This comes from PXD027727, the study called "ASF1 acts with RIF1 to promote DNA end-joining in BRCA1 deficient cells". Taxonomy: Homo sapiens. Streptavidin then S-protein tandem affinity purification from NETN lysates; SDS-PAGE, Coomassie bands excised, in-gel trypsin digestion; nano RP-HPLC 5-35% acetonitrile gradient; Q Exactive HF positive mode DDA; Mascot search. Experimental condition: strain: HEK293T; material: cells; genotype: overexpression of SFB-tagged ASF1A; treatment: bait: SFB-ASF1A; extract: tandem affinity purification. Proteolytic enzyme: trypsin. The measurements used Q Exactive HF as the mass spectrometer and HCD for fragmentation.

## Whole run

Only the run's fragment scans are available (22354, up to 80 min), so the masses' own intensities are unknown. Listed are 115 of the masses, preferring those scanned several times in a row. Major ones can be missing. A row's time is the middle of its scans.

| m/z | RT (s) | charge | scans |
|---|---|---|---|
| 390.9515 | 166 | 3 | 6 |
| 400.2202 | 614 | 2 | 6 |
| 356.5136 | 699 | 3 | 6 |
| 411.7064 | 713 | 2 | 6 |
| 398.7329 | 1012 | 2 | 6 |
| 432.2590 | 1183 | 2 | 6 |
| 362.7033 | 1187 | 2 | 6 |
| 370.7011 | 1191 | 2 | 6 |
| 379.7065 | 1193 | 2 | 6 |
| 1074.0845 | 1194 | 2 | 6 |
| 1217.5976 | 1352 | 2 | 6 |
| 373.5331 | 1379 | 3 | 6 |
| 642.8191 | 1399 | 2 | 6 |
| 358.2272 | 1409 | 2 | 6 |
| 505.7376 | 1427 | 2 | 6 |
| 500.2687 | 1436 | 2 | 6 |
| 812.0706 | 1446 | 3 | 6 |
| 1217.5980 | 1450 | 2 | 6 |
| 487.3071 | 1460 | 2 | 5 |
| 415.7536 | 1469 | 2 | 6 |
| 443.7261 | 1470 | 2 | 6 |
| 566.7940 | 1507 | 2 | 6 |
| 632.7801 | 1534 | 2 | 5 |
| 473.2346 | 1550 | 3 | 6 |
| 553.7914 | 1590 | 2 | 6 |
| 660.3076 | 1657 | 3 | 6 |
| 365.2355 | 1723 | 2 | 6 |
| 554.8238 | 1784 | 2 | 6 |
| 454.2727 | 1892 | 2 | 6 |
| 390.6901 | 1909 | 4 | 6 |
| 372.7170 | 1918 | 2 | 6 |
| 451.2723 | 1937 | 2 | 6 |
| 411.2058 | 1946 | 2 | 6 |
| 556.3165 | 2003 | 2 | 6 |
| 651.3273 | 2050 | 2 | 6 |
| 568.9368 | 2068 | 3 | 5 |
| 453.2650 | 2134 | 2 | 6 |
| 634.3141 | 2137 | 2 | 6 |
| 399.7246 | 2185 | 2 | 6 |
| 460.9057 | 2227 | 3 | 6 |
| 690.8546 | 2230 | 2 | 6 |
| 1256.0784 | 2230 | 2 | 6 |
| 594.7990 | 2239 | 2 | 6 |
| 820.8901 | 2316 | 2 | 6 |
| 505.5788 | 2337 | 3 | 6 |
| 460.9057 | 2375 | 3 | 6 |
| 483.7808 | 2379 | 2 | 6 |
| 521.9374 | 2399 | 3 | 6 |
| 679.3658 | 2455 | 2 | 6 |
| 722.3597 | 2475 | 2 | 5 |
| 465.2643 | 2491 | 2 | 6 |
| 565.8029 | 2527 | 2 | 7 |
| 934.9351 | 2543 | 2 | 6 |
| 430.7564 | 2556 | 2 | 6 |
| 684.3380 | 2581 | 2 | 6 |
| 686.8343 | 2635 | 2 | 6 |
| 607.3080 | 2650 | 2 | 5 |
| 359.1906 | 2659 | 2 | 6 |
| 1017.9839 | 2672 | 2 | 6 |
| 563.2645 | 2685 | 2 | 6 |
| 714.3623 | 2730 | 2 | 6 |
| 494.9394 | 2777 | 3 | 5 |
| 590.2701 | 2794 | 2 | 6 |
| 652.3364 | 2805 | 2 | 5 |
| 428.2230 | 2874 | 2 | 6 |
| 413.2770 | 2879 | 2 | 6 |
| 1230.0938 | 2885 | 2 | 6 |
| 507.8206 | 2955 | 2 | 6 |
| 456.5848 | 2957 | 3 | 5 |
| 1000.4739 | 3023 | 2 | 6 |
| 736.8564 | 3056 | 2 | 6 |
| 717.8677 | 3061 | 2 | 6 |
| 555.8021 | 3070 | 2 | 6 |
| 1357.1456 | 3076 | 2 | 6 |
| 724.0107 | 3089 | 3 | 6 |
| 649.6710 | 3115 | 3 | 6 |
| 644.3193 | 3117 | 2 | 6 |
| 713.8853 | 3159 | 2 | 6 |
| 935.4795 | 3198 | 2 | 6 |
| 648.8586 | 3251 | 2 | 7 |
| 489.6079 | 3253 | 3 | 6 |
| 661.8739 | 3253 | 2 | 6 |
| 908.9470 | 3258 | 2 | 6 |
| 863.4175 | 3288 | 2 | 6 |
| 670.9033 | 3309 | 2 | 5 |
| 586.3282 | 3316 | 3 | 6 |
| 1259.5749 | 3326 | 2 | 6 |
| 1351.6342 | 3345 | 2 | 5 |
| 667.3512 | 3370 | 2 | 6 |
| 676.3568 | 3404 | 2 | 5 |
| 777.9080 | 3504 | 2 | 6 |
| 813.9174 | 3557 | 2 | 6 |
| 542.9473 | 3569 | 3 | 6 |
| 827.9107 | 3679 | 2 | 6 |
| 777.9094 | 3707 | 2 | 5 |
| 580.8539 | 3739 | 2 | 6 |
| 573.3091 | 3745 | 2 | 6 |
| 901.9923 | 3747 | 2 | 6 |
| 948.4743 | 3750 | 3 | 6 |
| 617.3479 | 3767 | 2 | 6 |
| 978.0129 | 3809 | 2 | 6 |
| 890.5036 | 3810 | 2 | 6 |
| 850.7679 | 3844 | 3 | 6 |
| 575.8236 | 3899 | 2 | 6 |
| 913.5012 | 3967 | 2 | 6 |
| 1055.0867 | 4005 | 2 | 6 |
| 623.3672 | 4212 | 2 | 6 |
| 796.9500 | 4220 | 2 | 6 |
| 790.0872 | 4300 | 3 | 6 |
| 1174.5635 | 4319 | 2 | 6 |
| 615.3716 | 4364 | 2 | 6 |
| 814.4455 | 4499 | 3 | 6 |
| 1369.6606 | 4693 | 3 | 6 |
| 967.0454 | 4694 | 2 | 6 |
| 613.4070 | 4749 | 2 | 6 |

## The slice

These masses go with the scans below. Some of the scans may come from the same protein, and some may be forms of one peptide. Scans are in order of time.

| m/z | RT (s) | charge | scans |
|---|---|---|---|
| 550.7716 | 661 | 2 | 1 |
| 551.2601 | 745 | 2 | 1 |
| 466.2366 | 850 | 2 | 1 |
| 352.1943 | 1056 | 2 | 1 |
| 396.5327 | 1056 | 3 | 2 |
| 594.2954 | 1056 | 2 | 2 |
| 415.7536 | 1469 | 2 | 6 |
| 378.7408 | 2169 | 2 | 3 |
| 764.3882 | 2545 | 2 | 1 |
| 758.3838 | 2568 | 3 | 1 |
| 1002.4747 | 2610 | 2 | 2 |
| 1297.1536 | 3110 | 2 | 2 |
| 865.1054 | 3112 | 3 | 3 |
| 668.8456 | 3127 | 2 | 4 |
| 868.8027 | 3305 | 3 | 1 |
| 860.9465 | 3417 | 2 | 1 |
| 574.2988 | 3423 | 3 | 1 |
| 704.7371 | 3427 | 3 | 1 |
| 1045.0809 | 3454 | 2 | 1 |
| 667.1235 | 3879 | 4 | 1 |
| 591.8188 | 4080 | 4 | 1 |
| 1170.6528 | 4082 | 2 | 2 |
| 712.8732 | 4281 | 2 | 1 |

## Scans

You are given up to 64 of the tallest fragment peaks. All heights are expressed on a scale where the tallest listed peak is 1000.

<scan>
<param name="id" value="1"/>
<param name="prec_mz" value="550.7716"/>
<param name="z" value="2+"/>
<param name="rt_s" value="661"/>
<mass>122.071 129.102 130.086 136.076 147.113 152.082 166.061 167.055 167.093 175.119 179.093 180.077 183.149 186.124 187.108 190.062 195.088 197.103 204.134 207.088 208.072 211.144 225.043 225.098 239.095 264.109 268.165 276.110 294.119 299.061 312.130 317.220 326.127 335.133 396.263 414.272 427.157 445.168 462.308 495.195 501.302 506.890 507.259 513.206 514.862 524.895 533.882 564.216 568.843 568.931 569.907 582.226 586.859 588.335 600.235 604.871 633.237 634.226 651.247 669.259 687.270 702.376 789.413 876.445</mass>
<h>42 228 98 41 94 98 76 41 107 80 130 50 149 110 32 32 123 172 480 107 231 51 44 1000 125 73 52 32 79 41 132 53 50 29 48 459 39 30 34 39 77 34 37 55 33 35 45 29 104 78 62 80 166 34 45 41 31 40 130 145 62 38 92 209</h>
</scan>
Possible identities:
#1 SHSSNSSPIGK: 99%
From: Telomere-associated protein RIF1 (RIF1, Q5UIP0)
Matched peaks:
- 129.102: y1-H2O
- 130.086: y1-NH3
- 147.113: y1
- 183.149: PI-CO internal
- 186.124: y2-H2O
- 187.108: y2-NH3
- 197.103: a2
- 204.134: y2
- 207.088: b2-H2O
- 211.144: PI internal
- 225.098: b2
- 268.165: PIG internal
- 294.119: b3-H2O
- 312.130: b3
- 317.220: y3
- 335.133: b7-H2O^2
- 396.263: y4-H2O
- 414.272: y4
- 495.195: b5-H2O
- 501.302: y5
- 507.259: y10^2
- 513.206: b5
- 582.226: b6-H2O
- 588.335: y6
- 600.235: b6
- 669.259: b7-H2O
- 687.270: b7
- 702.376: y7
- 789.413: y8
- 876.445: y9

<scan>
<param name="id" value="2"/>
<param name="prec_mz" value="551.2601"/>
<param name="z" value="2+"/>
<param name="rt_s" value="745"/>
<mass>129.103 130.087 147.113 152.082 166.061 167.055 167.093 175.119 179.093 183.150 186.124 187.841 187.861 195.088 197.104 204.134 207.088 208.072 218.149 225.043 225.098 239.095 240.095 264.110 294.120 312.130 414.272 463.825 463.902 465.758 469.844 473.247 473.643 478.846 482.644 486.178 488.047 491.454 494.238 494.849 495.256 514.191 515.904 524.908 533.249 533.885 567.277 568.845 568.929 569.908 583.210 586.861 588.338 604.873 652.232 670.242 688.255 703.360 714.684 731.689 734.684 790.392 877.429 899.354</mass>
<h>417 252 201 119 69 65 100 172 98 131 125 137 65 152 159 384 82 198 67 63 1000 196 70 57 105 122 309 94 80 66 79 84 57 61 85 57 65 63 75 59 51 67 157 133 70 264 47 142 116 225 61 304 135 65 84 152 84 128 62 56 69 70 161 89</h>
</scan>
Against scan 1, this peptide measures about 0.98 Da heavier. Shared peaks include scan 1's b2, b3, y1, y2, y4 and y6. Moved by the same mass: that scan's b5 to 514.191, b7 to 688.255, y7 to 703.360, y8 to 790.392, y9 to 877.429.
Possible identities:
#1 SHSSN[Deamidated]SSPIGK: 90%
From: Telomere-associated protein RIF1 (RIF1, Q5UIP0)
Matched peaks:
- 129.103: y1-H2O
- 130.087: y1-NH3
- 147.113: y1
- 186.124: y2-H2O
- 197.104: a2
- 204.134: y2
- 207.088: b2-H2O
- 225.098: b2
- 294.120: b3-H2O
- 312.130: b3
- 414.272: y4
- 514.191: b5
- 583.210: b6-H2O
- 588.338: y6
- 670.242: b7-H2O
- 688.255: b7
- 703.360: y7
- 790.392: y8
- 877.429: y9

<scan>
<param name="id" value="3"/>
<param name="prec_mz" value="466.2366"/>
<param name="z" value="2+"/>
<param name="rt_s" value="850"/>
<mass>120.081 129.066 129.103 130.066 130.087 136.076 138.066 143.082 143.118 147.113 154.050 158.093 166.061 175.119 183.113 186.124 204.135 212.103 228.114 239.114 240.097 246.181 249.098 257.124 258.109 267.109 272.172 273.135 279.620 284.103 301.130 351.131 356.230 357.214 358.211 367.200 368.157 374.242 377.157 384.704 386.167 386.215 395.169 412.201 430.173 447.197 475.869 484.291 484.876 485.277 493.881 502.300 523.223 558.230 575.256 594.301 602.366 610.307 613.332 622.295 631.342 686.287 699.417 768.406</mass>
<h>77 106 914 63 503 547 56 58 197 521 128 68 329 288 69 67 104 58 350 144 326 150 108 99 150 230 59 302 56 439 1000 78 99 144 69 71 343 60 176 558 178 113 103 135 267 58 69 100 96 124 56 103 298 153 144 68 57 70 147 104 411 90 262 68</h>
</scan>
Possible identities:
#1 YHEQQVK: 99%
From: Telomere-associated protein RIF1 (RIF1, Q5UIP0)
Matched peaks:
- 129.103: y1-H2O
- 130.087: y1-NH3
- 136.076: immonium Y
- 147.113: y1
- 239.114: HE-CO internal
- 240.097: EQ-H2O internal
- 246.181: y2
- 249.098: HE-H2O internal
- 257.124: QQ internal
- 258.109: EQ internal
- 267.109: HE internal
- 273.135: a2
- 279.620: b4^2
- 301.130: b2
- 356.230: y3-H2O
- 357.214: y3-NH3
- 368.157: EQQ-H2O internal
- 374.242: y3
- 377.157: HEQ-H2O internal
- 384.704: y6^2
- 386.167: EQQ internal
- 395.169: HEQ internal
- 430.173: b3
- 484.291: y4-H2O
- 485.277: y4-NH3
- 502.300: y4
- 523.223: HEQQ internal
- 558.230: b4
- 613.332: y5-H2O
- 631.342: y5
- 686.287: b5
- 768.406: y6

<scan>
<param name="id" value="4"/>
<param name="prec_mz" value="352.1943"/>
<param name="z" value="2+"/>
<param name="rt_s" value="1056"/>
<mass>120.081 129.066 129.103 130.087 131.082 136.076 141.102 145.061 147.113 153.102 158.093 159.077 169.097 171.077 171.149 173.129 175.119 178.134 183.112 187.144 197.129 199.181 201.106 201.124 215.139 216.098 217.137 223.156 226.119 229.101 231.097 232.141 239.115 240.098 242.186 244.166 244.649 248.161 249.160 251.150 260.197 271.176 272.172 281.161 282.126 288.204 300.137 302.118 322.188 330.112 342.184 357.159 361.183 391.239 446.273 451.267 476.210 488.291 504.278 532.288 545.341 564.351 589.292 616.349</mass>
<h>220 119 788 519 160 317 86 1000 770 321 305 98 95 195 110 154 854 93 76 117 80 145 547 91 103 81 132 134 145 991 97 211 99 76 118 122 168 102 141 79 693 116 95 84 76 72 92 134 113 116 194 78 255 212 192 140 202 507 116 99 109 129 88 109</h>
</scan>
Possible identities:
#1 SGAPMIK: 99%
From: Telomere-associated protein RIF1 (RIF1, Q5UIP0)
Matched peaks:
- 129.103: y1-H2O
- 130.087: y1-NH3
- 145.061: b2
- 147.113: y1
- 216.098: b3
- 226.119: GAP internal
- 242.186: y2-H2O
- 244.649: y4^2
- 260.197: y2
- 300.137: APM internal
- 342.184: PMI internal
- 357.159: GAPM internal
- 391.239: y3
- 488.291: y4
- 616.349: y6

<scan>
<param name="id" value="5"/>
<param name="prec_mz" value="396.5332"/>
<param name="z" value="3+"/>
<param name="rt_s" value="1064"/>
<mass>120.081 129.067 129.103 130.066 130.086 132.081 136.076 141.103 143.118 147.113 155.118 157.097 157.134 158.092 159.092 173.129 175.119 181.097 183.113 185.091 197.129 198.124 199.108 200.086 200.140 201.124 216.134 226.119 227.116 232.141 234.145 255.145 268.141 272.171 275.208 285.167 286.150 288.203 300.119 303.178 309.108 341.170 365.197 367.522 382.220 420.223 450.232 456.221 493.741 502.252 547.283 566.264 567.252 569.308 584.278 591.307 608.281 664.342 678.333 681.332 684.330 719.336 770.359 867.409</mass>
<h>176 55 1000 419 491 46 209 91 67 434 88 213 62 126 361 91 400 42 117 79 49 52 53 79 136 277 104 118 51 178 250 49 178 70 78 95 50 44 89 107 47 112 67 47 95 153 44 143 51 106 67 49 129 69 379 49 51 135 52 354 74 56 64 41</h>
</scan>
Possible identities:
#1 SPQRPSDWSK: 98%
From: Telomere-associated protein RIF1 (RIF1, Q5UIP0)
Matched peaks:
- 129.103: y1-H2O
- 130.086: y1-NH3
- 147.113: y1
- 157.097: a2
- 159.092: immonium W
- 185.091: b2
- 216.134: y2-H2O
- 234.145: y2
- 300.119: PSD internal
- 367.522: y9^3
- 382.220: PQR internal
- 420.223: y3
- 456.221: RPSD internal
- 493.741: y8-NH3^2
- 502.252: y8^2
- 681.332: PQRPSD internal
- 719.336: y6

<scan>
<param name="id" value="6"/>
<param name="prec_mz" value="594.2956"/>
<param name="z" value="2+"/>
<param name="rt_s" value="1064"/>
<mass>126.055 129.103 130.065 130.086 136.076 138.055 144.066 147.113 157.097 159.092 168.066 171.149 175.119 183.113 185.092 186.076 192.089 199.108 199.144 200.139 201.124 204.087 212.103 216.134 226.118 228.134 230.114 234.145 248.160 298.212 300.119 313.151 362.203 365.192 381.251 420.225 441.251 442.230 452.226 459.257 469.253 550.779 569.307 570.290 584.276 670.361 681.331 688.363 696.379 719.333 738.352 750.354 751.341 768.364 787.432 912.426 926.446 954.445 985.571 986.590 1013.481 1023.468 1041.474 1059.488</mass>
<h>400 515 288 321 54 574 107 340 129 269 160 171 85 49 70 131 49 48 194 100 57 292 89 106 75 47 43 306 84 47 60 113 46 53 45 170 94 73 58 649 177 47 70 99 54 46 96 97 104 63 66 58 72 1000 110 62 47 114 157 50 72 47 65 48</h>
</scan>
The same neutral mass as scan 5, at another charge and at about the same time. Shared peaks include that scan's b2, y1, y2, y3 and y6.
Possible identities:
#1 SPQRPSDWSK: 99%
From: Telomere-associated protein RIF1 (RIF1, Q5UIP0)
Matched peaks:
- 129.103: y1-H2O
- 130.086: y1-NH3
- 147.113: y1
- 157.097: a2
- 159.092: immonium W
- 185.092: b2
- 216.134: y2-H2O
- 234.145: y2
- 300.119: PSD internal
- 313.151: b3
- 420.225: y3
- 452.226: b4-NH3
- 469.253: b4
- 550.779: y9^2
- 681.331: PQRPSD internal
- 719.333: y6
- 750.354: b7-H2O
- 751.341: b7-NH3
- 768.364: b7
- 926.446: a8
- 954.445: b8
- 1013.481: a9
- 1023.468: b9-H2O
- 1041.474: b9

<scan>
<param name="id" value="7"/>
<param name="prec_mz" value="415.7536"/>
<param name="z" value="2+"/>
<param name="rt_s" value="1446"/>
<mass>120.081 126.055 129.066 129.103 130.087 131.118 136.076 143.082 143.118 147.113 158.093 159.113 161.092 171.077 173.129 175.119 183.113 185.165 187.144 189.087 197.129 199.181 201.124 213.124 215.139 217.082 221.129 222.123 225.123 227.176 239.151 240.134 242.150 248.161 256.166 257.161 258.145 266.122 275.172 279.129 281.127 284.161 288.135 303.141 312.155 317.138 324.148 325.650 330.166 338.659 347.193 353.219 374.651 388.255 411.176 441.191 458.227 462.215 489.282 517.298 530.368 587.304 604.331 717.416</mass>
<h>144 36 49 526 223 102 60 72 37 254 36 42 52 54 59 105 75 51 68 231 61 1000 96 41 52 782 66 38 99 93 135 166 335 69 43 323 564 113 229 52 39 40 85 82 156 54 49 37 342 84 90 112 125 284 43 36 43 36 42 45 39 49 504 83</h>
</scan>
Possible identities:
#1 LISELQK: 99%
From: Telomere-associated protein RIF1 (RIF1, Q5UIP0)
Matched peaks:
- 129.103: y1-H2O
- 130.087: y1-NH3
- 147.113: y1
- 199.181: a2
- 227.176: b2
- 257.161: y2-H2O
- 258.145: y2-NH3
- 275.172: y2
- 312.155: ISE-H2O internal
- 330.166: ISE internal
- 388.255: y3
- 458.227: SELQ internal
- 517.298: y4
- 587.304: y5-NH3
- 604.331: y5
- 717.416: y6

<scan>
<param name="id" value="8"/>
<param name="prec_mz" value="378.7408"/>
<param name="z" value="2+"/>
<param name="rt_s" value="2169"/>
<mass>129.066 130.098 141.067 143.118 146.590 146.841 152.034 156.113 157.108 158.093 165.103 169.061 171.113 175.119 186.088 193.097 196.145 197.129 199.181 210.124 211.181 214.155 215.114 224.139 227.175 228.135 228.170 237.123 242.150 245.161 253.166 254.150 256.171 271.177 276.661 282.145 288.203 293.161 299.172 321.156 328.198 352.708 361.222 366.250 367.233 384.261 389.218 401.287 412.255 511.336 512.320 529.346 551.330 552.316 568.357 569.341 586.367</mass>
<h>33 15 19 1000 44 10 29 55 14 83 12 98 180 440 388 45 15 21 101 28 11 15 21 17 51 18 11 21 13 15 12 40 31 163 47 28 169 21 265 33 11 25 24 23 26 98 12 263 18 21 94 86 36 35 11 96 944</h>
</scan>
Possible identities:
#1 GLGQLIR: 99%
From: Telomere-associated protein RIF1 (RIF1, Q5UIP0)
Matched peaks:
- 143.118: a2
- 157.108: y1-H2O
- 158.093: y1-NH3
- 171.113: b2
- 175.119: y1
- 186.088: GQ internal
- 199.181: LI-CO internal
- 210.124: b3-H2O
- 214.155: QL-CO internal
- 227.175: LI internal
- 228.135: b3
- 242.150: QL internal
- 271.177: y2-NH3
- 288.203: y2
- 299.172: LGQ internal
- 384.261: y3-NH3
- 401.287: y3
- 412.255: LGQL internal
- 511.336: y4-H2O
- 512.320: y4-NH3
- 529.346: y4
- 569.341: y5-NH3
- 586.367: y5

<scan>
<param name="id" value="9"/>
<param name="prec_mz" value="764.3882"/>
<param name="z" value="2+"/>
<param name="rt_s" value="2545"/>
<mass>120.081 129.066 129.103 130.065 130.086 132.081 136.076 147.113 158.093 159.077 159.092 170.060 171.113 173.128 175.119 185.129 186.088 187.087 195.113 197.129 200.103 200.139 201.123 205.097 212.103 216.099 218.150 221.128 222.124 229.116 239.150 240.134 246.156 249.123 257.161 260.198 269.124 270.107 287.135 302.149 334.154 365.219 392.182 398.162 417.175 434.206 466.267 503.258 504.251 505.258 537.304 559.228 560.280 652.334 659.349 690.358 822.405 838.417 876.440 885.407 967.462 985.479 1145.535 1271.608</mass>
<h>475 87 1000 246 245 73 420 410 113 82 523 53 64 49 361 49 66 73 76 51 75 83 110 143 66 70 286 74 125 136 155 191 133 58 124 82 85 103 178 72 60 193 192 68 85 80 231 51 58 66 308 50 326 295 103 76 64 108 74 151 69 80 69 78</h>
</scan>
Possible identities:
#1 KQSAQFWN[Deamidated]ATFAK: 99%
From: Telomere-associated protein RIF1 (RIF1, Q5UIP0)
Matched peaks:
- 120.081: immonium F
- 129.103: y1-H2O
- 130.086: y1-NH3
- 147.113: y1
- 159.077: SA internal
- 159.092: immonium W
- 200.103: AQ internal
- 200.139: y2-H2O
- 201.123: y2-NH3
- 216.099: QS internal
- 218.150: y2
- 221.128: TF-CO internal
- 239.150: b2-H2O
- 240.134: b2-NH3
- 249.123: TF internal
- 257.161: b2
- 269.124: QSA-H2O internal
- 287.135: QSA internal
- 334.154: FW internal
- 365.219: y3
- 434.206: SAQF internal
- 466.267: y4
- 537.304: y5
- 652.334: y6
- 690.358: b6
- 838.417: y7
- 876.440: b7
- 967.462: y8-H2O
- 985.479: y8
- 1145.535: b10-H2O
- 1271.608: y11

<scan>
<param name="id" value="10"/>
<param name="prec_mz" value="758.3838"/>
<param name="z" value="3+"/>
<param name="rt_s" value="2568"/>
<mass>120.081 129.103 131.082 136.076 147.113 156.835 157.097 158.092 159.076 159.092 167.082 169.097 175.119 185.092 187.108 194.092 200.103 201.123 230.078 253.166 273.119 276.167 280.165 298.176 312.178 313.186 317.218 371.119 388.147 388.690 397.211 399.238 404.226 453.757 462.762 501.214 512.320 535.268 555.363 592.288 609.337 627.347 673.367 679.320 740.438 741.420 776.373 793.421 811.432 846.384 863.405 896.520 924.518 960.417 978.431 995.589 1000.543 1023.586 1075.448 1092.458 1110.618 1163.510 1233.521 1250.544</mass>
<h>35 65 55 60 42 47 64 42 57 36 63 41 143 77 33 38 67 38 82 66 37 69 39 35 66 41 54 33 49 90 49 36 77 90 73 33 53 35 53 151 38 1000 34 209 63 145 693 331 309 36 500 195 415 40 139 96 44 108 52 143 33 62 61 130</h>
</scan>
Possible identities:
#1 LRELDPSLVSANDSPSGMQTR: 99%
From: Telomere-associated protein RIF1 (RIF1, Q5UIP0)
Matched peaks:
- 131.082: SA-CO internal
- 157.097: PS-CO internal
- 158.092: y1-NH3
- 159.076: SA internal
- 167.082: PS-H2O internal
- 169.097: VS-H2O internal
- 175.119: y1
- 185.092: PS internal
- 187.108: VS internal
- 201.123: SL internal
- 230.078: ND internal
- 253.166: b2-NH3
- 273.119: SAN internal
- 276.167: y2
- 280.165: PSL-H2O internal
- 298.176: PSL internal
- 388.147: SAND internal
- 388.690: y7^2
- 397.211: b7-H2O^2
- 399.238: b3
- 404.226: y3
- 453.757: b8-H2O^2
- 462.762: b8^2
- 501.214: PSGMQ internal
- 512.320: b4
- 535.268: y4
- 592.288: y5
- 609.337: b5-H2O
- 627.347: b5
- 679.320: y6
- 776.373: y7
- 793.421: b7-H2O
- 811.432: b7
- 846.384: y8-NH3
- 863.405: y8
- 896.520: a8
- 924.518: b8
- 960.417: y9-H2O
- 978.431: y9
- 995.589: a9
- 1023.586: b9
- 1075.448: y10-NH3
- 1110.618: b10
- 1163.510: y11
- 1233.521: y12-NH3
- 1250.544: y12

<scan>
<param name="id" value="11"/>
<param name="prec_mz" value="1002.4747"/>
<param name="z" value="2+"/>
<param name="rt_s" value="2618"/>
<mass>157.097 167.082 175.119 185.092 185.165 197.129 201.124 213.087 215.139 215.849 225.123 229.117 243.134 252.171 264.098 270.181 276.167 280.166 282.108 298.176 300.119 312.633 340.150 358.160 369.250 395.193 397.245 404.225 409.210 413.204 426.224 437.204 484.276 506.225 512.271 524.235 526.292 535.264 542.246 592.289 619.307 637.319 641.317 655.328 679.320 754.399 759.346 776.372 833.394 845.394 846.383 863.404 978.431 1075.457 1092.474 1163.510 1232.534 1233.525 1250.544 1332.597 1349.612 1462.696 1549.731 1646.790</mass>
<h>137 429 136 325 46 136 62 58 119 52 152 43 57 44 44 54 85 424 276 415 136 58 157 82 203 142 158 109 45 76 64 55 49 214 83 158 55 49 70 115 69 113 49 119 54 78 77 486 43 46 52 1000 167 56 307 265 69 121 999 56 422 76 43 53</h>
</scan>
Against scan 10, the neutral mass is about 269.19 Da lighter. Recurring here: scan 10's y4, y5, y6, y7, y8, y9, y11 and y12. Moved by the same mass: scan 10's b5 to 358.160 (b3 here), b7 to 542.246 (b5 here), b8 to 655.328 (b6 here), b9 to 754.399 (b7 here).
Possible identities:
#1 ELDPSLVSANDSPSGMQTR: 99%
From: Telomere-associated protein RIF1 (RIF1, Q5UIP0)
Matched peaks:
- 157.097: PS-CO internal
- 167.082: PS-H2O internal
- 175.119: y1
- 185.092: PS internal
- 201.124: SL internal
- 213.087: DP internal
- 215.139: a2
- 225.123: b2-H2O
- 229.117: LD internal
- 243.134: b2
- 276.167: y2
- 280.166: PSL-H2O internal
- 282.108: DPS-H2O internal
- 298.176: PSL internal
- 300.119: DPS internal
- 340.150: b3-H2O
- 358.160: b3
- 397.245: PSLV internal
- 404.225: y3
- 413.204: LDPS internal
- 437.204: b4-H2O
- 484.276: PSLVS internal
- 524.235: b5-H2O
- 535.264: y4
- 542.246: b5
- 592.289: y5
- 637.319: b6-H2O
- 655.328: b6
- 679.320: y6
- 754.399: b7
- 759.346: y7-NH3
- 776.372: y7
- 845.394: y8-H2O
- 846.383: y8-NH3
- 863.404: y8
- 978.431: y9
- 1075.457: y10-NH3
- 1092.474: y10
- 1163.510: y11
- 1232.534: y12-H2O
- 1233.525: y12-NH3
- 1250.544: y12
- 1332.597: y13-NH3
- 1349.612: y13
- 1462.696: y14
- 1549.731: y15
- 1646.790: y16

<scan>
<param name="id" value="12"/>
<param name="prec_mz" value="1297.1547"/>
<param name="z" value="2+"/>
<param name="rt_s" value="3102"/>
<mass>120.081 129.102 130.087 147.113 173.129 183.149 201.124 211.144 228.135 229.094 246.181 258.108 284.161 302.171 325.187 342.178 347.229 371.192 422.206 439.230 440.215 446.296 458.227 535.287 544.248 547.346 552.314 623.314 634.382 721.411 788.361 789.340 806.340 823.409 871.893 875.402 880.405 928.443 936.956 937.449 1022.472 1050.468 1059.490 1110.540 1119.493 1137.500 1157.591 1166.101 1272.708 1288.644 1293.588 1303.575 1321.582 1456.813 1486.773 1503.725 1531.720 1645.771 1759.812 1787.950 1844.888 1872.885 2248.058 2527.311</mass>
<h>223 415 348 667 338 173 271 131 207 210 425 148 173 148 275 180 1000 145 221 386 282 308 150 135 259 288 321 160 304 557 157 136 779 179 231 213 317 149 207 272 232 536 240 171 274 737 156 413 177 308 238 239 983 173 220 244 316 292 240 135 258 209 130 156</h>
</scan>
Possible identities:
#1 FDGSENRPFSPSPLNNISSTVTVK: 99%
From: Telomere-associated protein RIF1 (RIF1, Q5UIP0)
Matched peaks:
- 120.081: immonium F
- 129.102: y1-H2O
- 130.087: y1-NH3
- 147.113: y1
- 173.129: IS-CO internal
- 183.149: PL-CO internal
- 201.124: IS internal
- 211.144: PL internal
- 228.135: LN internal
- 229.094: NN internal
- 246.181: y2
- 284.161: TVT-H2O internal
- 302.171: TVT internal
- 325.187: PLN internal
- 342.178: LNN internal
- 347.229: y3
- 439.230: PLNN internal
- 446.296: y4
- 547.346: y5
- 552.314: PLNNI internal
- 623.314: PSPLNN internal
- 634.382: y6
- 721.411: y7
- 806.340: b7
- 871.893: b16-NH3^2
- 880.405: b16^2
- 928.443: b17-NH3^2
- 936.956: b17^2
- 937.449: b17^2 M+1
- 1022.472: a9
- 1050.468: b9
- 1119.493: b10-H2O
- 1137.500: b10
- 1157.591: y22-NH3^2
- 1166.101: y22^2
- 1272.708: y12
- 1288.644: p-NH3^2
- 1293.588: a12
- 1303.575: b12-H2O
- 1321.582: b12
- 1456.813: y14
- 1503.725: a14
- 1531.720: b14
- 1645.771: b15
- 1759.812: b16
- 1787.950: y17
- 1844.888: a17
- 1872.885: b17

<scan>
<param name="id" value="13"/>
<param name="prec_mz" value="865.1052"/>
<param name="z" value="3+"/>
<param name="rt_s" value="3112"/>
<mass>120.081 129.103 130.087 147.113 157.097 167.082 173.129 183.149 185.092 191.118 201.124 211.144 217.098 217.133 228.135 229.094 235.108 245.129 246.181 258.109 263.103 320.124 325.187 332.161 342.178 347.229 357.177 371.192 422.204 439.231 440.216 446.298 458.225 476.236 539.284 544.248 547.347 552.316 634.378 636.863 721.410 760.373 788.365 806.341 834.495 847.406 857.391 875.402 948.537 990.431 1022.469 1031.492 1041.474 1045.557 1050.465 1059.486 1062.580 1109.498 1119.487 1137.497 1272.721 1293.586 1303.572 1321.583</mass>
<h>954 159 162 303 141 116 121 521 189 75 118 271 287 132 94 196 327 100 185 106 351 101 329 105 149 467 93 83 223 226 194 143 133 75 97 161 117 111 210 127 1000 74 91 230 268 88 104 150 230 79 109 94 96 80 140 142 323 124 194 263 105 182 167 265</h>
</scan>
Same neutral mass as scan 12, in a different charge state and at about the same time. The peaks in common include that scan's y1, y2, y3, y4, y5, y6, y7 and y12.
Possible identities:
#1 FDGSENRPFSPSPLNNISSTVTVK: 99%
From: Telomere-associated protein RIF1 (RIF1, Q5UIP0)
Matched peaks:
- 120.081: immonium F
- 129.103: y1-H2O
- 130.087: y1-NH3
- 147.113: y1
- 157.097: SP-CO internal
- 167.082: SP-H2O internal
- 173.129: IS-CO internal
- 183.149: PL-CO internal
- 185.092: SP internal
- 201.124: IS internal
- 211.144: PL internal
- 217.133: PF-CO internal
- 228.135: LN internal
- 229.094: NN internal
- 235.108: a2
- 245.129: PF internal
- 246.181: y2
- 263.103: b2
- 320.124: b3
- 325.187: PLN internal
- 332.161: PFS internal
- 342.178: LNN internal
- 347.229: y3
- 439.231: PLNN internal
- 446.298: y4
- 547.347: y5
- 552.316: PLNNI internal
- 634.378: y6
- 636.863: y12^2
- 721.410: y7
- 806.341: b7
- 834.495: y8
- 948.537: y9
- 1022.469: a9
- 1045.557: y10-NH3
- 1050.465: b9
- 1062.580: y10
- 1109.498: a10
- 1119.487: b10-H2O
- 1137.497: b10
- 1272.721: y12
- 1293.586: a12
- 1303.572: b12-H2O
- 1321.583: b12

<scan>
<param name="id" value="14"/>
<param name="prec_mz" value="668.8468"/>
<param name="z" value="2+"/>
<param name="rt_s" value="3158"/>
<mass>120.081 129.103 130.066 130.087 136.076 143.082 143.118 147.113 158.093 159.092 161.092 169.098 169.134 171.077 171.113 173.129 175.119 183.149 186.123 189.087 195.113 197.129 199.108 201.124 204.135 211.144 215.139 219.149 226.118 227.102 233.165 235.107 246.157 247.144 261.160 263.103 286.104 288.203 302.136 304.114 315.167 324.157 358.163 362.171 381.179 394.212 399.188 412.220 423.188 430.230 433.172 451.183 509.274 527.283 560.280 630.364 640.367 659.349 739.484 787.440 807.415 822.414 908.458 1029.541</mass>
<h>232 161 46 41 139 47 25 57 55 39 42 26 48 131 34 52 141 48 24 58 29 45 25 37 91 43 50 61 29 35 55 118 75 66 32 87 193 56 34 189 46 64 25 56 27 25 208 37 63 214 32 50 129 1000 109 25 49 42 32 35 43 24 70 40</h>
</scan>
Possible identities:
#1 STDFVFIPPEGK: 99%
From: Telomere-associated protein RIF1 (RIF1, Q5UIP0)
Matched peaks:
- 120.081: immonium F
- 129.103: y1-H2O
- 130.087: y1-NH3
- 147.113: y1
- 161.092: a2
- 171.077: b2-H2O
- 183.149: IP-CO internal
- 186.123: y2-H2O
- 189.087: b2
- 195.113: PP internal
- 199.108: PE-CO internal
- 204.135: y2
- 211.144: IP internal
- 219.149: FV-CO internal
- 227.102: PE internal
- 233.165: FI-CO internal
- 235.107: DF-CO internal
- 247.144: FV internal
- 261.160: FI internal
- 263.103: DF internal
- 286.104: b3-H2O
- 304.114: b3
- 315.167: y3-H2O
- 324.157: PPE internal
- 362.171: DFV internal
- 381.179: PPEG internal
- 394.212: FVF internal
- 412.220: y4-H2O
- 423.188: a4
- 430.230: y4
- 433.172: b4-H2O
- 451.183: b4
- 509.274: y5-H2O
- 527.283: y5
- 640.367: y6
- 787.440: y7

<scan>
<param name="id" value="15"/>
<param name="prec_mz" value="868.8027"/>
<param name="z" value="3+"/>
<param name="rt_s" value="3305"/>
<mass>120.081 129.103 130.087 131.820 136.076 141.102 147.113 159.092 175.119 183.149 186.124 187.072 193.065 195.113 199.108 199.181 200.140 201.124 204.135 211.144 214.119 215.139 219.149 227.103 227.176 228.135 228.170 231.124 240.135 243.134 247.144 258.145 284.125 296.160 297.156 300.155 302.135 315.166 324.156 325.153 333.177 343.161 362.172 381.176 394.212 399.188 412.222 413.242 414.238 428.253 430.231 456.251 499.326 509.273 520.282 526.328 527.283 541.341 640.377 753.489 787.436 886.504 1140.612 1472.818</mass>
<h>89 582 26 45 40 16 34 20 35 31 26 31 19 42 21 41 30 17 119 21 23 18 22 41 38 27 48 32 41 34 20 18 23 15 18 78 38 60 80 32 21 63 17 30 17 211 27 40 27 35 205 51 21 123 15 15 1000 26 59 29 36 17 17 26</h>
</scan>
Compared with scan 14, this peptide measures about 1267.71 Da heavier. Recurring here: scan 14's y1, y2, y4, y5 and y7.
Possible identities:
#1 VKGEILLEEEKSTDFVFIPPEGK: 99%
From: Telomere-associated protein RIF1 (RIF1, Q5UIP0)
Matched peaks:
- 120.081: immonium F
- 129.103: y1-H2O
- 130.087: y1-NH3
- 147.113: y1
- 186.124: y2-H2O
- 187.072: GE internal
- 195.113: PP internal
- 199.108: b4-NH3^2
- 199.181: IL-CO internal
- 204.135: y2
- 211.144: b2-NH3
- 215.139: EI-CO internal
- 219.149: FV-CO internal
- 227.103: PE internal
- 227.176: IL internal
- 228.170: b2
- 240.135: EK-H2O internal
- 243.134: EI internal
- 247.144: FV internal
- 258.145: EK internal
- 284.125: PEG internal
- 300.155: GEI internal
- 315.166: y3-H2O
- 324.156: PPE internal
- 333.177: y3
- 362.172: DFV internal
- 381.176: PPEG internal
- 394.212: FVF internal
- 412.222: y4-H2O
- 413.242: GEIL internal
- 414.238: b4
- 428.253: KGEI internal
- 430.231: y4
- 509.273: y5-H2O
- 527.283: y5
- 753.489: b7
- 787.436: y7
- 886.504: y8
- 1140.612: b10

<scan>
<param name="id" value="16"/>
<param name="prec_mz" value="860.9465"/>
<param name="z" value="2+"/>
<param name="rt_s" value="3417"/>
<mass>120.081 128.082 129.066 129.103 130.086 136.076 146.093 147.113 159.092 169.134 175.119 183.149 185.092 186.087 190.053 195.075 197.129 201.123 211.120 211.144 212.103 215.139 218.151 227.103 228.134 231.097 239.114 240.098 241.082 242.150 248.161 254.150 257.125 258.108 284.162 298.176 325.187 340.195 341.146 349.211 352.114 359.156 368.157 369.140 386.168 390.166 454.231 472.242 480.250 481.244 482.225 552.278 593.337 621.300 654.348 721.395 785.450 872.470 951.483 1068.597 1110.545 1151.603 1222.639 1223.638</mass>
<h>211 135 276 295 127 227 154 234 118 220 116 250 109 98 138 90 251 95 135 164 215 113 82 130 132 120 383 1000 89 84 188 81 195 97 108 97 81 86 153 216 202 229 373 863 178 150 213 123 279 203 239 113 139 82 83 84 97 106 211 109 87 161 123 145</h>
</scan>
Possible identities:
#1 QQEIASITEQLMTTK: 99%
From: Telomere-associated protein RIF1 (RIF1, Q5UIP0)
Matched peaks:
- 129.103: y1-H2O
- 130.086: y1-NH3
- 147.113: y1
- 197.129: IT-H2O internal
- 201.123: SI internal
- 215.139: IT internal
- 231.097: TE internal
- 239.114: b2-H2O
- 240.098: b2-NH3
- 242.150: QL internal
- 248.161: y2
- 257.125: b2
- 258.108: QE internal
- 341.146: TEQ-H2O internal
- 349.211: y3
- 359.156: TEQ internal
- 368.157: b3-H2O
- 369.140: b3-NH3
- 386.168: b3
- 472.242: ITEQ internal
- 480.250: y4
- 481.244: b4-H2O
- 482.225: b4-NH3
- 552.278: b5-H2O
- 593.337: y5
- 721.395: y6
- 951.483: y8
- 1110.545: b10-H2O
- 1151.603: y10
- 1222.639: y11
- 1223.638: b11-H2O

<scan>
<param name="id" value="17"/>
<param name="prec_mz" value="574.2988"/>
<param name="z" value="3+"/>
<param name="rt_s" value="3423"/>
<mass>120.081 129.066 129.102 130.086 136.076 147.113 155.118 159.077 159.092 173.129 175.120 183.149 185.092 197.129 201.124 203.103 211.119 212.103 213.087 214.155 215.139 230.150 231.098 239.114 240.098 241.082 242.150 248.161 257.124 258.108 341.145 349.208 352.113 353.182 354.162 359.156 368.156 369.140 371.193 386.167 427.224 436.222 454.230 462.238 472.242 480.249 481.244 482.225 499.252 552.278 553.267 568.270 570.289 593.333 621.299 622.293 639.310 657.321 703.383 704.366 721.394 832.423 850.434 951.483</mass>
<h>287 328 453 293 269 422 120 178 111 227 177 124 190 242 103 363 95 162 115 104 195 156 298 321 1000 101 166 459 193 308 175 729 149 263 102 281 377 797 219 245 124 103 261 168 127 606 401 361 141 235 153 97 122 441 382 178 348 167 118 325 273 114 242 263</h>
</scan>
The same neutral mass as scan 16, at another charge and at about the same time. The peaks in common include scan 16's b3, y1, y2, y3, y4, y5, y6 and y8.
Possible identities:
#1 QQEIASITEQLMTTK: 99%
From: Telomere-associated protein RIF1 (RIF1, Q5UIP0)
Matched peaks:
- 129.102: y1-H2O
- 130.086: y1-NH3
- 147.113: y1
- 159.077: AS internal
- 173.129: SI-CO internal
- 185.092: TT-H2O internal
- 197.129: IT-H2O internal
- 201.124: SI internal
- 203.103: TT internal
- 213.087: TE-H2O internal
- 214.155: QL-CO internal
- 215.139: IT internal
- 230.150: y2-H2O
- 231.098: TE internal
- 239.114: b2-H2O
- 240.098: b2-NH3
- 242.150: QL internal
- 248.161: y2
- 257.124: b2
- 258.108: QE internal
- 341.145: TEQ-H2O internal
- 349.208: y3
- 353.182: QEI-H2O internal
- 359.156: TEQ internal
- 368.156: b3-H2O
- 369.140: b3-NH3
- 371.193: QEI internal
- 386.167: b3
- 462.238: y4-H2O
- 472.242: ITEQ internal
- 480.249: y4
- 481.244: b4-H2O
- 482.225: b4-NH3
- 499.252: b4
- 552.278: b5-H2O
- 553.267: b5-NH3
- 570.289: b5
- 593.333: y5
- 639.310: b6-H2O
- 657.321: b6
- 703.383: y6-H2O
- 704.366: y6-NH3
- 721.394: y6
- 832.423: y7-H2O
- 850.434: y7
- 951.483: y8

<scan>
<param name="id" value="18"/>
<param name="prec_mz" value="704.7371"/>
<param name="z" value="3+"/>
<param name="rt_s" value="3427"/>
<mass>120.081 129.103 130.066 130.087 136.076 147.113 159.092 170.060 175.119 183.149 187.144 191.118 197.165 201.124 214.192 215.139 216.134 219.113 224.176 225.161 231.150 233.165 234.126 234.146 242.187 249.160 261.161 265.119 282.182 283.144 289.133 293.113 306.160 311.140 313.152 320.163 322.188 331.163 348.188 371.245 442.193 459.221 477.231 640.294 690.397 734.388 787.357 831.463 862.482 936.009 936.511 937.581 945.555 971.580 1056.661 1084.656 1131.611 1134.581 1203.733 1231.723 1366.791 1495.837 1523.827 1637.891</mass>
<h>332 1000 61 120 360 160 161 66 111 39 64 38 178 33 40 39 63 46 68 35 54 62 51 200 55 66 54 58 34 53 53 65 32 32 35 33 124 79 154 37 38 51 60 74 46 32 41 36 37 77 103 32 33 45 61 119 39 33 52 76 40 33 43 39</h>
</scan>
Possible identities:
#1 KIFATLTRPLALFYENSK: 90%
From: Telomere-associated protein RIF1 (RIF1, Q5UIP0)
Matched peaks:
- 120.081: immonium F
- 129.103: y1-H2O
- 130.087: y1-NH3
- 136.076: immonium Y
- 147.113: y1
- 214.192: a2
- 216.134: y2-H2O
- 224.176: b2-H2O
- 225.161: b2-NH3
- 234.146: y2
- 242.187: b2
- 282.182: PLA internal
- 320.163: FAT internal
- 331.163: y3-NH3
- 348.188: y3
- 371.245: b3-H2O
- 459.221: y4-H2O
- 477.231: y4
- 640.294: y5
- 787.357: y6
- 862.482: y15^2
- 936.009: y16^2
- 936.511: y16^2 M+1

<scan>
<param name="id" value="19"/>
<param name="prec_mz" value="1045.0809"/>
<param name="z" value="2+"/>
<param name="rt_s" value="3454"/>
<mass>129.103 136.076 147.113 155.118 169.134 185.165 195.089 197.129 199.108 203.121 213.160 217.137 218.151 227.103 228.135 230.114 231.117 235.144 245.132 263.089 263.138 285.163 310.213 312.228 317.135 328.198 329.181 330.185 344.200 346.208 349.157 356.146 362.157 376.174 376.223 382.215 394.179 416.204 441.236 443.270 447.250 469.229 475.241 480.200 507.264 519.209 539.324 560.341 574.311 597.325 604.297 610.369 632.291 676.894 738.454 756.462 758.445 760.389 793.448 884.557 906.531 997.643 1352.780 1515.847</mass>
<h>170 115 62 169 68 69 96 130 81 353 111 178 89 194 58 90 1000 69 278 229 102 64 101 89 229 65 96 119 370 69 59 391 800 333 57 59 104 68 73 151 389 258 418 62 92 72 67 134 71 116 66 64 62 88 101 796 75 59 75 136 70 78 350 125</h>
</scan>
Possible identities:
#1 VMMLVYPEELKPVLTQAK: 99%
From: Telomere-associated protein RIF1 (RIF1, Q5UIP0)
Matched peaks:
- 129.103: y1-H2O
- 136.076: immonium Y
- 147.113: y1
- 169.134: PV-CO internal
- 185.165: LV-CO internal
- 197.129: PV internal
- 199.108: PE-CO internal
- 203.121: a2
- 213.160: LV internal
- 217.137: ML-CO internal
- 218.151: y2
- 227.103: PE internal
- 230.114: TQ internal
- 231.117: b2
- 235.144: VY-CO internal
- 245.132: ML internal
- 263.089: MM internal
- 263.138: VY internal
- 310.213: PVL internal
- 328.198: y3-H2O
- 329.181: y3-NH3
- 344.200: MLV internal
- 346.208: y3
- 356.146: PEE internal
- 362.157: b3
- 376.174: MML internal
- 376.223: LVY internal
- 469.229: PEEL internal
- 475.241: b4
- 507.264: MLVY internal
- 519.209: YPEE internal
- 560.341: y5
- 574.311: b5
- 597.325: PEELK internal
- 676.894: y12^2
- 738.454: y7-H2O
- 756.462: y7
- 884.557: y8
- 997.643: y9
- 1352.780: y12
- 1515.847: y13

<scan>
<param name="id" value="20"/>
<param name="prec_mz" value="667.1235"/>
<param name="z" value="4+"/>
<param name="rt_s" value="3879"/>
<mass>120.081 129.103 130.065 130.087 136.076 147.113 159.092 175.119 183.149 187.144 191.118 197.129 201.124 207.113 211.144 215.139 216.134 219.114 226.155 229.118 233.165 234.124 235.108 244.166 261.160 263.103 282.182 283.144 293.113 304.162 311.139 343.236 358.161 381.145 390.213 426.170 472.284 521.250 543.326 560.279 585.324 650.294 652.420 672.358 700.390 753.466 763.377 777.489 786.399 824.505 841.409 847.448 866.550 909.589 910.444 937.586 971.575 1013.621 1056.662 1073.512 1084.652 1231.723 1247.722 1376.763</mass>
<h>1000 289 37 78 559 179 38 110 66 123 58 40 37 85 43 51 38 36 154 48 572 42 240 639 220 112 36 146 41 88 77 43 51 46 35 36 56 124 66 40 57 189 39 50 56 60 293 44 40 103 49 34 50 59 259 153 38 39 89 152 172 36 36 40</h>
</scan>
Possible identities:
#1 IFATLTRPLALFYENSKLDEVPK: 90%
From: Telomere-associated protein RIF1 (RIF1, Q5UIP0)
Matched peaks:
- 120.081: immonium F
- 129.103: y1-H2O
- 130.087: y1-NH3
- 136.076: immonium Y
- 147.113: y1
- 183.149: PL-CO internal
- 187.144: TL-CO internal
- 191.118: FA-CO internal
- 197.129: VP internal
- 201.124: LD-CO internal
- 211.144: PL internal
- 215.139: TL internal
- 216.134: SK internal
- 219.114: FA internal
- 226.155: y2-H2O
- 229.118: LD internal
- 233.165: a2
- 244.166: y2
- 261.160: b2
- 282.182: PLA internal
- 283.144: FY-CO internal
- 293.113: YE internal
- 311.139: FY internal
- 343.236: y3
- 358.161: LDE internal
- 472.284: y4
- 700.390: y6
- 1013.621: b9
- 1056.662: a10
- 1084.652: b10

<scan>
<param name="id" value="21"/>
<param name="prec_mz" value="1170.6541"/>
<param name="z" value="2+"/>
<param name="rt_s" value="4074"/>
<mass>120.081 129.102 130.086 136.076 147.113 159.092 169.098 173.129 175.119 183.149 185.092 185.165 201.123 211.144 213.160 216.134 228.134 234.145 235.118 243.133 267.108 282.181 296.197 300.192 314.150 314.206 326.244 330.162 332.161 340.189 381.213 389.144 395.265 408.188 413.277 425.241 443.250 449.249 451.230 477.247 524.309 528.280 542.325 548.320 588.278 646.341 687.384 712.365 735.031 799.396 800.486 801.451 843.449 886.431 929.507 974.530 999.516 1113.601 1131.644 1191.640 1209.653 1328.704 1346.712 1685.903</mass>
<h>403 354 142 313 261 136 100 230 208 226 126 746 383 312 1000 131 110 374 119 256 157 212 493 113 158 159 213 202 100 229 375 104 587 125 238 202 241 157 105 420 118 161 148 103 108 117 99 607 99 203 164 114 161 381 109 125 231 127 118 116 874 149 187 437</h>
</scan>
Possible identities:
#1 LVLSLEPLEHPLISSPSFFSK: 95%
From: Telomere-associated protein RIF1 (RIF1, Q5UIP0)
Matched peaks:
- 120.081: immonium F
- 129.102: y1-H2O
- 130.086: y1-NH3
- 147.113: y1
- 173.129: LS-CO internal
- 183.149: PL-CO internal
- 185.092: SP internal
- 185.165: a2
- 201.123: LS internal
- 211.144: PL internal
- 213.160: b2
- 216.134: y2-H2O
- 234.145: y2
- 235.118: HP internal
- 243.133: LE internal
- 267.108: EH internal
- 282.181: VLS-H2O internal
- 296.197: LSL-H2O internal
- 300.192: VLS internal
- 314.150: PSF-H2O internal
- 314.206: LSL internal
- 326.244: b3
- 332.161: PSF internal
- 340.189: LEP internal
- 381.213: y3
- 395.265: b4-H2O
- 413.277: b4
- 443.250: LSLE internal
- 477.247: PLEH internal
- 528.280: y4
- 687.384: PLEHPL internal
- 712.365: y6
- 799.396: y7
- 843.449: y15^2
- 886.431: y8
- 999.516: y9
- 1131.644: b10
- 1191.640: y11-H2O
- 1209.653: y11
- 1328.704: y12-H2O
- 1346.712: y12
- 1685.903: y15

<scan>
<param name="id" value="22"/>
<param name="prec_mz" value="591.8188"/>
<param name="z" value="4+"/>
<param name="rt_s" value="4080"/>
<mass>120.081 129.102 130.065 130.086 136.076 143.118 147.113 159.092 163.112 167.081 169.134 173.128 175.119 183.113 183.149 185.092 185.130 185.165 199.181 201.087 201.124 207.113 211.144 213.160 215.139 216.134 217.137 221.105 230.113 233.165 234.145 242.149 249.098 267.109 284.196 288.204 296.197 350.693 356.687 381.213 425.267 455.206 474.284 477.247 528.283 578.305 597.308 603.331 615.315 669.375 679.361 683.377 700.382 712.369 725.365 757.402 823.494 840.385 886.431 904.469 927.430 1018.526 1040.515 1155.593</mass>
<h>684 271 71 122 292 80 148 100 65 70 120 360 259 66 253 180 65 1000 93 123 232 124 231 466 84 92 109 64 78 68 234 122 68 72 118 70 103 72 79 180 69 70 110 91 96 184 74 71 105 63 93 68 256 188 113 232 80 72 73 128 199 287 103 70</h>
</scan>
Against scan 21, this peptide measures about 23.95 Da heavier. Recurring here: scan 21's b2, y1, y2, y3, y4, y6 and y8. Moved by the same mass: that scan's b10 to 1155.593.
Possible identities:
#1 LVLSLEPLEHPLISSPSFFSK with an aluminium ion in place of three protons (+23.958 Da); the site is not settled: 90%
From: Telomere-associated protein RIF1 (RIF1, Q5UIP0)
Matched peaks:
- 120.081: immonium F
- 129.102: y1-H2O
- 130.086: y1-NH3
- 147.113: y1
- 167.081: SP-H2O internal
- 173.128: LS-CO internal
- 183.113: LS-H2O internal
- 183.149: PL-CO internal
- 185.092: SP internal
- 185.165: a2
- 201.124: LS internal
- 211.144: PL internal
- 213.160: b2
- 216.134: y2-H2O
- 234.145: y2
- 249.098: EH-H2O internal
- 267.109: EH internal
- 356.687: y6^2
- 381.213: y3
- 477.247: PLEH internal
- 528.283: y4
- 578.305: b10^2
- 597.308: y5-H2O
- 615.315: y5
- 679.361: b6
- 683.377: b12^2
- 712.369: y6
- 886.431: y8
- 1155.593: b10

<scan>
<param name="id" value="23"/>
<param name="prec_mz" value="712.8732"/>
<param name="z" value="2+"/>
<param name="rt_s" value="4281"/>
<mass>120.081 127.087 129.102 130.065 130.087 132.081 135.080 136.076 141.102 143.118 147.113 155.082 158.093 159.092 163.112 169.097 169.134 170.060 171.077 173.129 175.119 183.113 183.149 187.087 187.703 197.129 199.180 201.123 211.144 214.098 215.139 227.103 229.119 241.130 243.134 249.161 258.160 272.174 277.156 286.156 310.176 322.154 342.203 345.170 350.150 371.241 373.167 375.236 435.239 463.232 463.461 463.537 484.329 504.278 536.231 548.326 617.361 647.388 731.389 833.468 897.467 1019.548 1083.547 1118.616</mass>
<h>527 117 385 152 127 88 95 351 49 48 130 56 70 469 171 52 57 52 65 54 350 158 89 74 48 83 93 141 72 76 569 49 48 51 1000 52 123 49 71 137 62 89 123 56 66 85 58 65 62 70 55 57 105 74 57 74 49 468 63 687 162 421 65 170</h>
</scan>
Possible identities:
#1 LEVWWYLLM[Oxidation]R: 99%
From: Telomere-associated protein RIF1 (RIF1, Q5UIP0)
Matched peaks:
- 136.076: immonium Y
- 158.093: y1-NH3
- 159.092: immonium W
- 175.119: y1
- 215.139: a2
- 243.134: b2
- 322.154: y2
- 342.203: b3
- 371.241: y3-CH4SO
- 435.239: y3
- 463.232: WYL internal
- 536.231: WWY internal
- 548.326: y4
- 647.388: y5-CH4SO
- 833.468: y6-CH4SO
- 897.467: y6
- 1019.548: y7-CH4SO
- 1083.547: y7
- 1118.616: y8-CH4SO

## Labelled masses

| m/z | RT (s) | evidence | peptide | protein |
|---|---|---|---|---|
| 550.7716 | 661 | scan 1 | SHSSNSSPIGK | RIF1 |
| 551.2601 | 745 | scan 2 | SHSSN[Deamidated]SSPIGK | RIF1 |
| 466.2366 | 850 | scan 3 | YHEQQVK | RIF1 |
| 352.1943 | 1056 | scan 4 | SGAPMIK | RIF1 |
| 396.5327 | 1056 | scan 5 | SPQRPSDWSK | RIF1 |
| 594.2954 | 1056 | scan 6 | SPQRPSDWSK | RIF1 |
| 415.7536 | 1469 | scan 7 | LISELQK | RIF1 |
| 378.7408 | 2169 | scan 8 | GLGQLIR | RIF1 |
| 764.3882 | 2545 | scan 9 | KQSAQFWN[Deamidated]ATFAK | RIF1 |
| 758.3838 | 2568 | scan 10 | LRELDPSLVSANDSPSGMQTR | RIF1 |
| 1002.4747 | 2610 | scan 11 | ELDPSLVSANDSPSGMQTR | RIF1 |
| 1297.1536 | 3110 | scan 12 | FDGSENRPFSPSPLNNISSTVTVK | RIF1 |
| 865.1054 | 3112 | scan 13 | FDGSENRPFSPSPLNNISSTVTVK | RIF1 |
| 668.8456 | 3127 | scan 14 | STDFVFIPPEGK | RIF1 |
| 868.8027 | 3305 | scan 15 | VKGEILLEEEKSTDFVFIPPEGK | RIF1 |
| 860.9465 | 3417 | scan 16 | QQEIASITEQLMTTK | RIF1 |
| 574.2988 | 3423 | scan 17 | QQEIASITEQLMTTK | RIF1 |
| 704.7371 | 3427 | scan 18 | KIFATLTRPLALFYENSK | RIF1 |
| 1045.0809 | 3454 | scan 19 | VMMLVYPEELKPVLTQAK | RIF1 |
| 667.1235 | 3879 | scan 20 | IFATLTRPLALFYENSKLDEVPK | RIF1 |
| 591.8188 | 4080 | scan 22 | LVLSLEPLEHPLISSPSFFSK with an aluminium ion in place of three protons (+23.958 Da); the site is not settled | RIF1 |
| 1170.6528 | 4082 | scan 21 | LVLSLEPLEHPLISSPSFFSK | RIF1 |
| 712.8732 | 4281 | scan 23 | LEVWWYLLM[Oxidation]R | RIF1 |

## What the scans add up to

- Scans 1, 2, 3, 4, 5, 6, 7, 8, 9, 10, 11, 12, 13, 14, 15, 16, 17, 18, 19, 20, 21, 22 and 23: 18 peptides of Telomere-associated protein RIF1 (RIF1, Q5UIP0). These scans cover residues 218-239, 284-290, 339-348, 453-473, 782-791, 853-876, 929-959, 1035-1057, 1227-1250, 2148-2168, 2228-2238, 2317-2323 and 2361-2367 of its 2472 residues.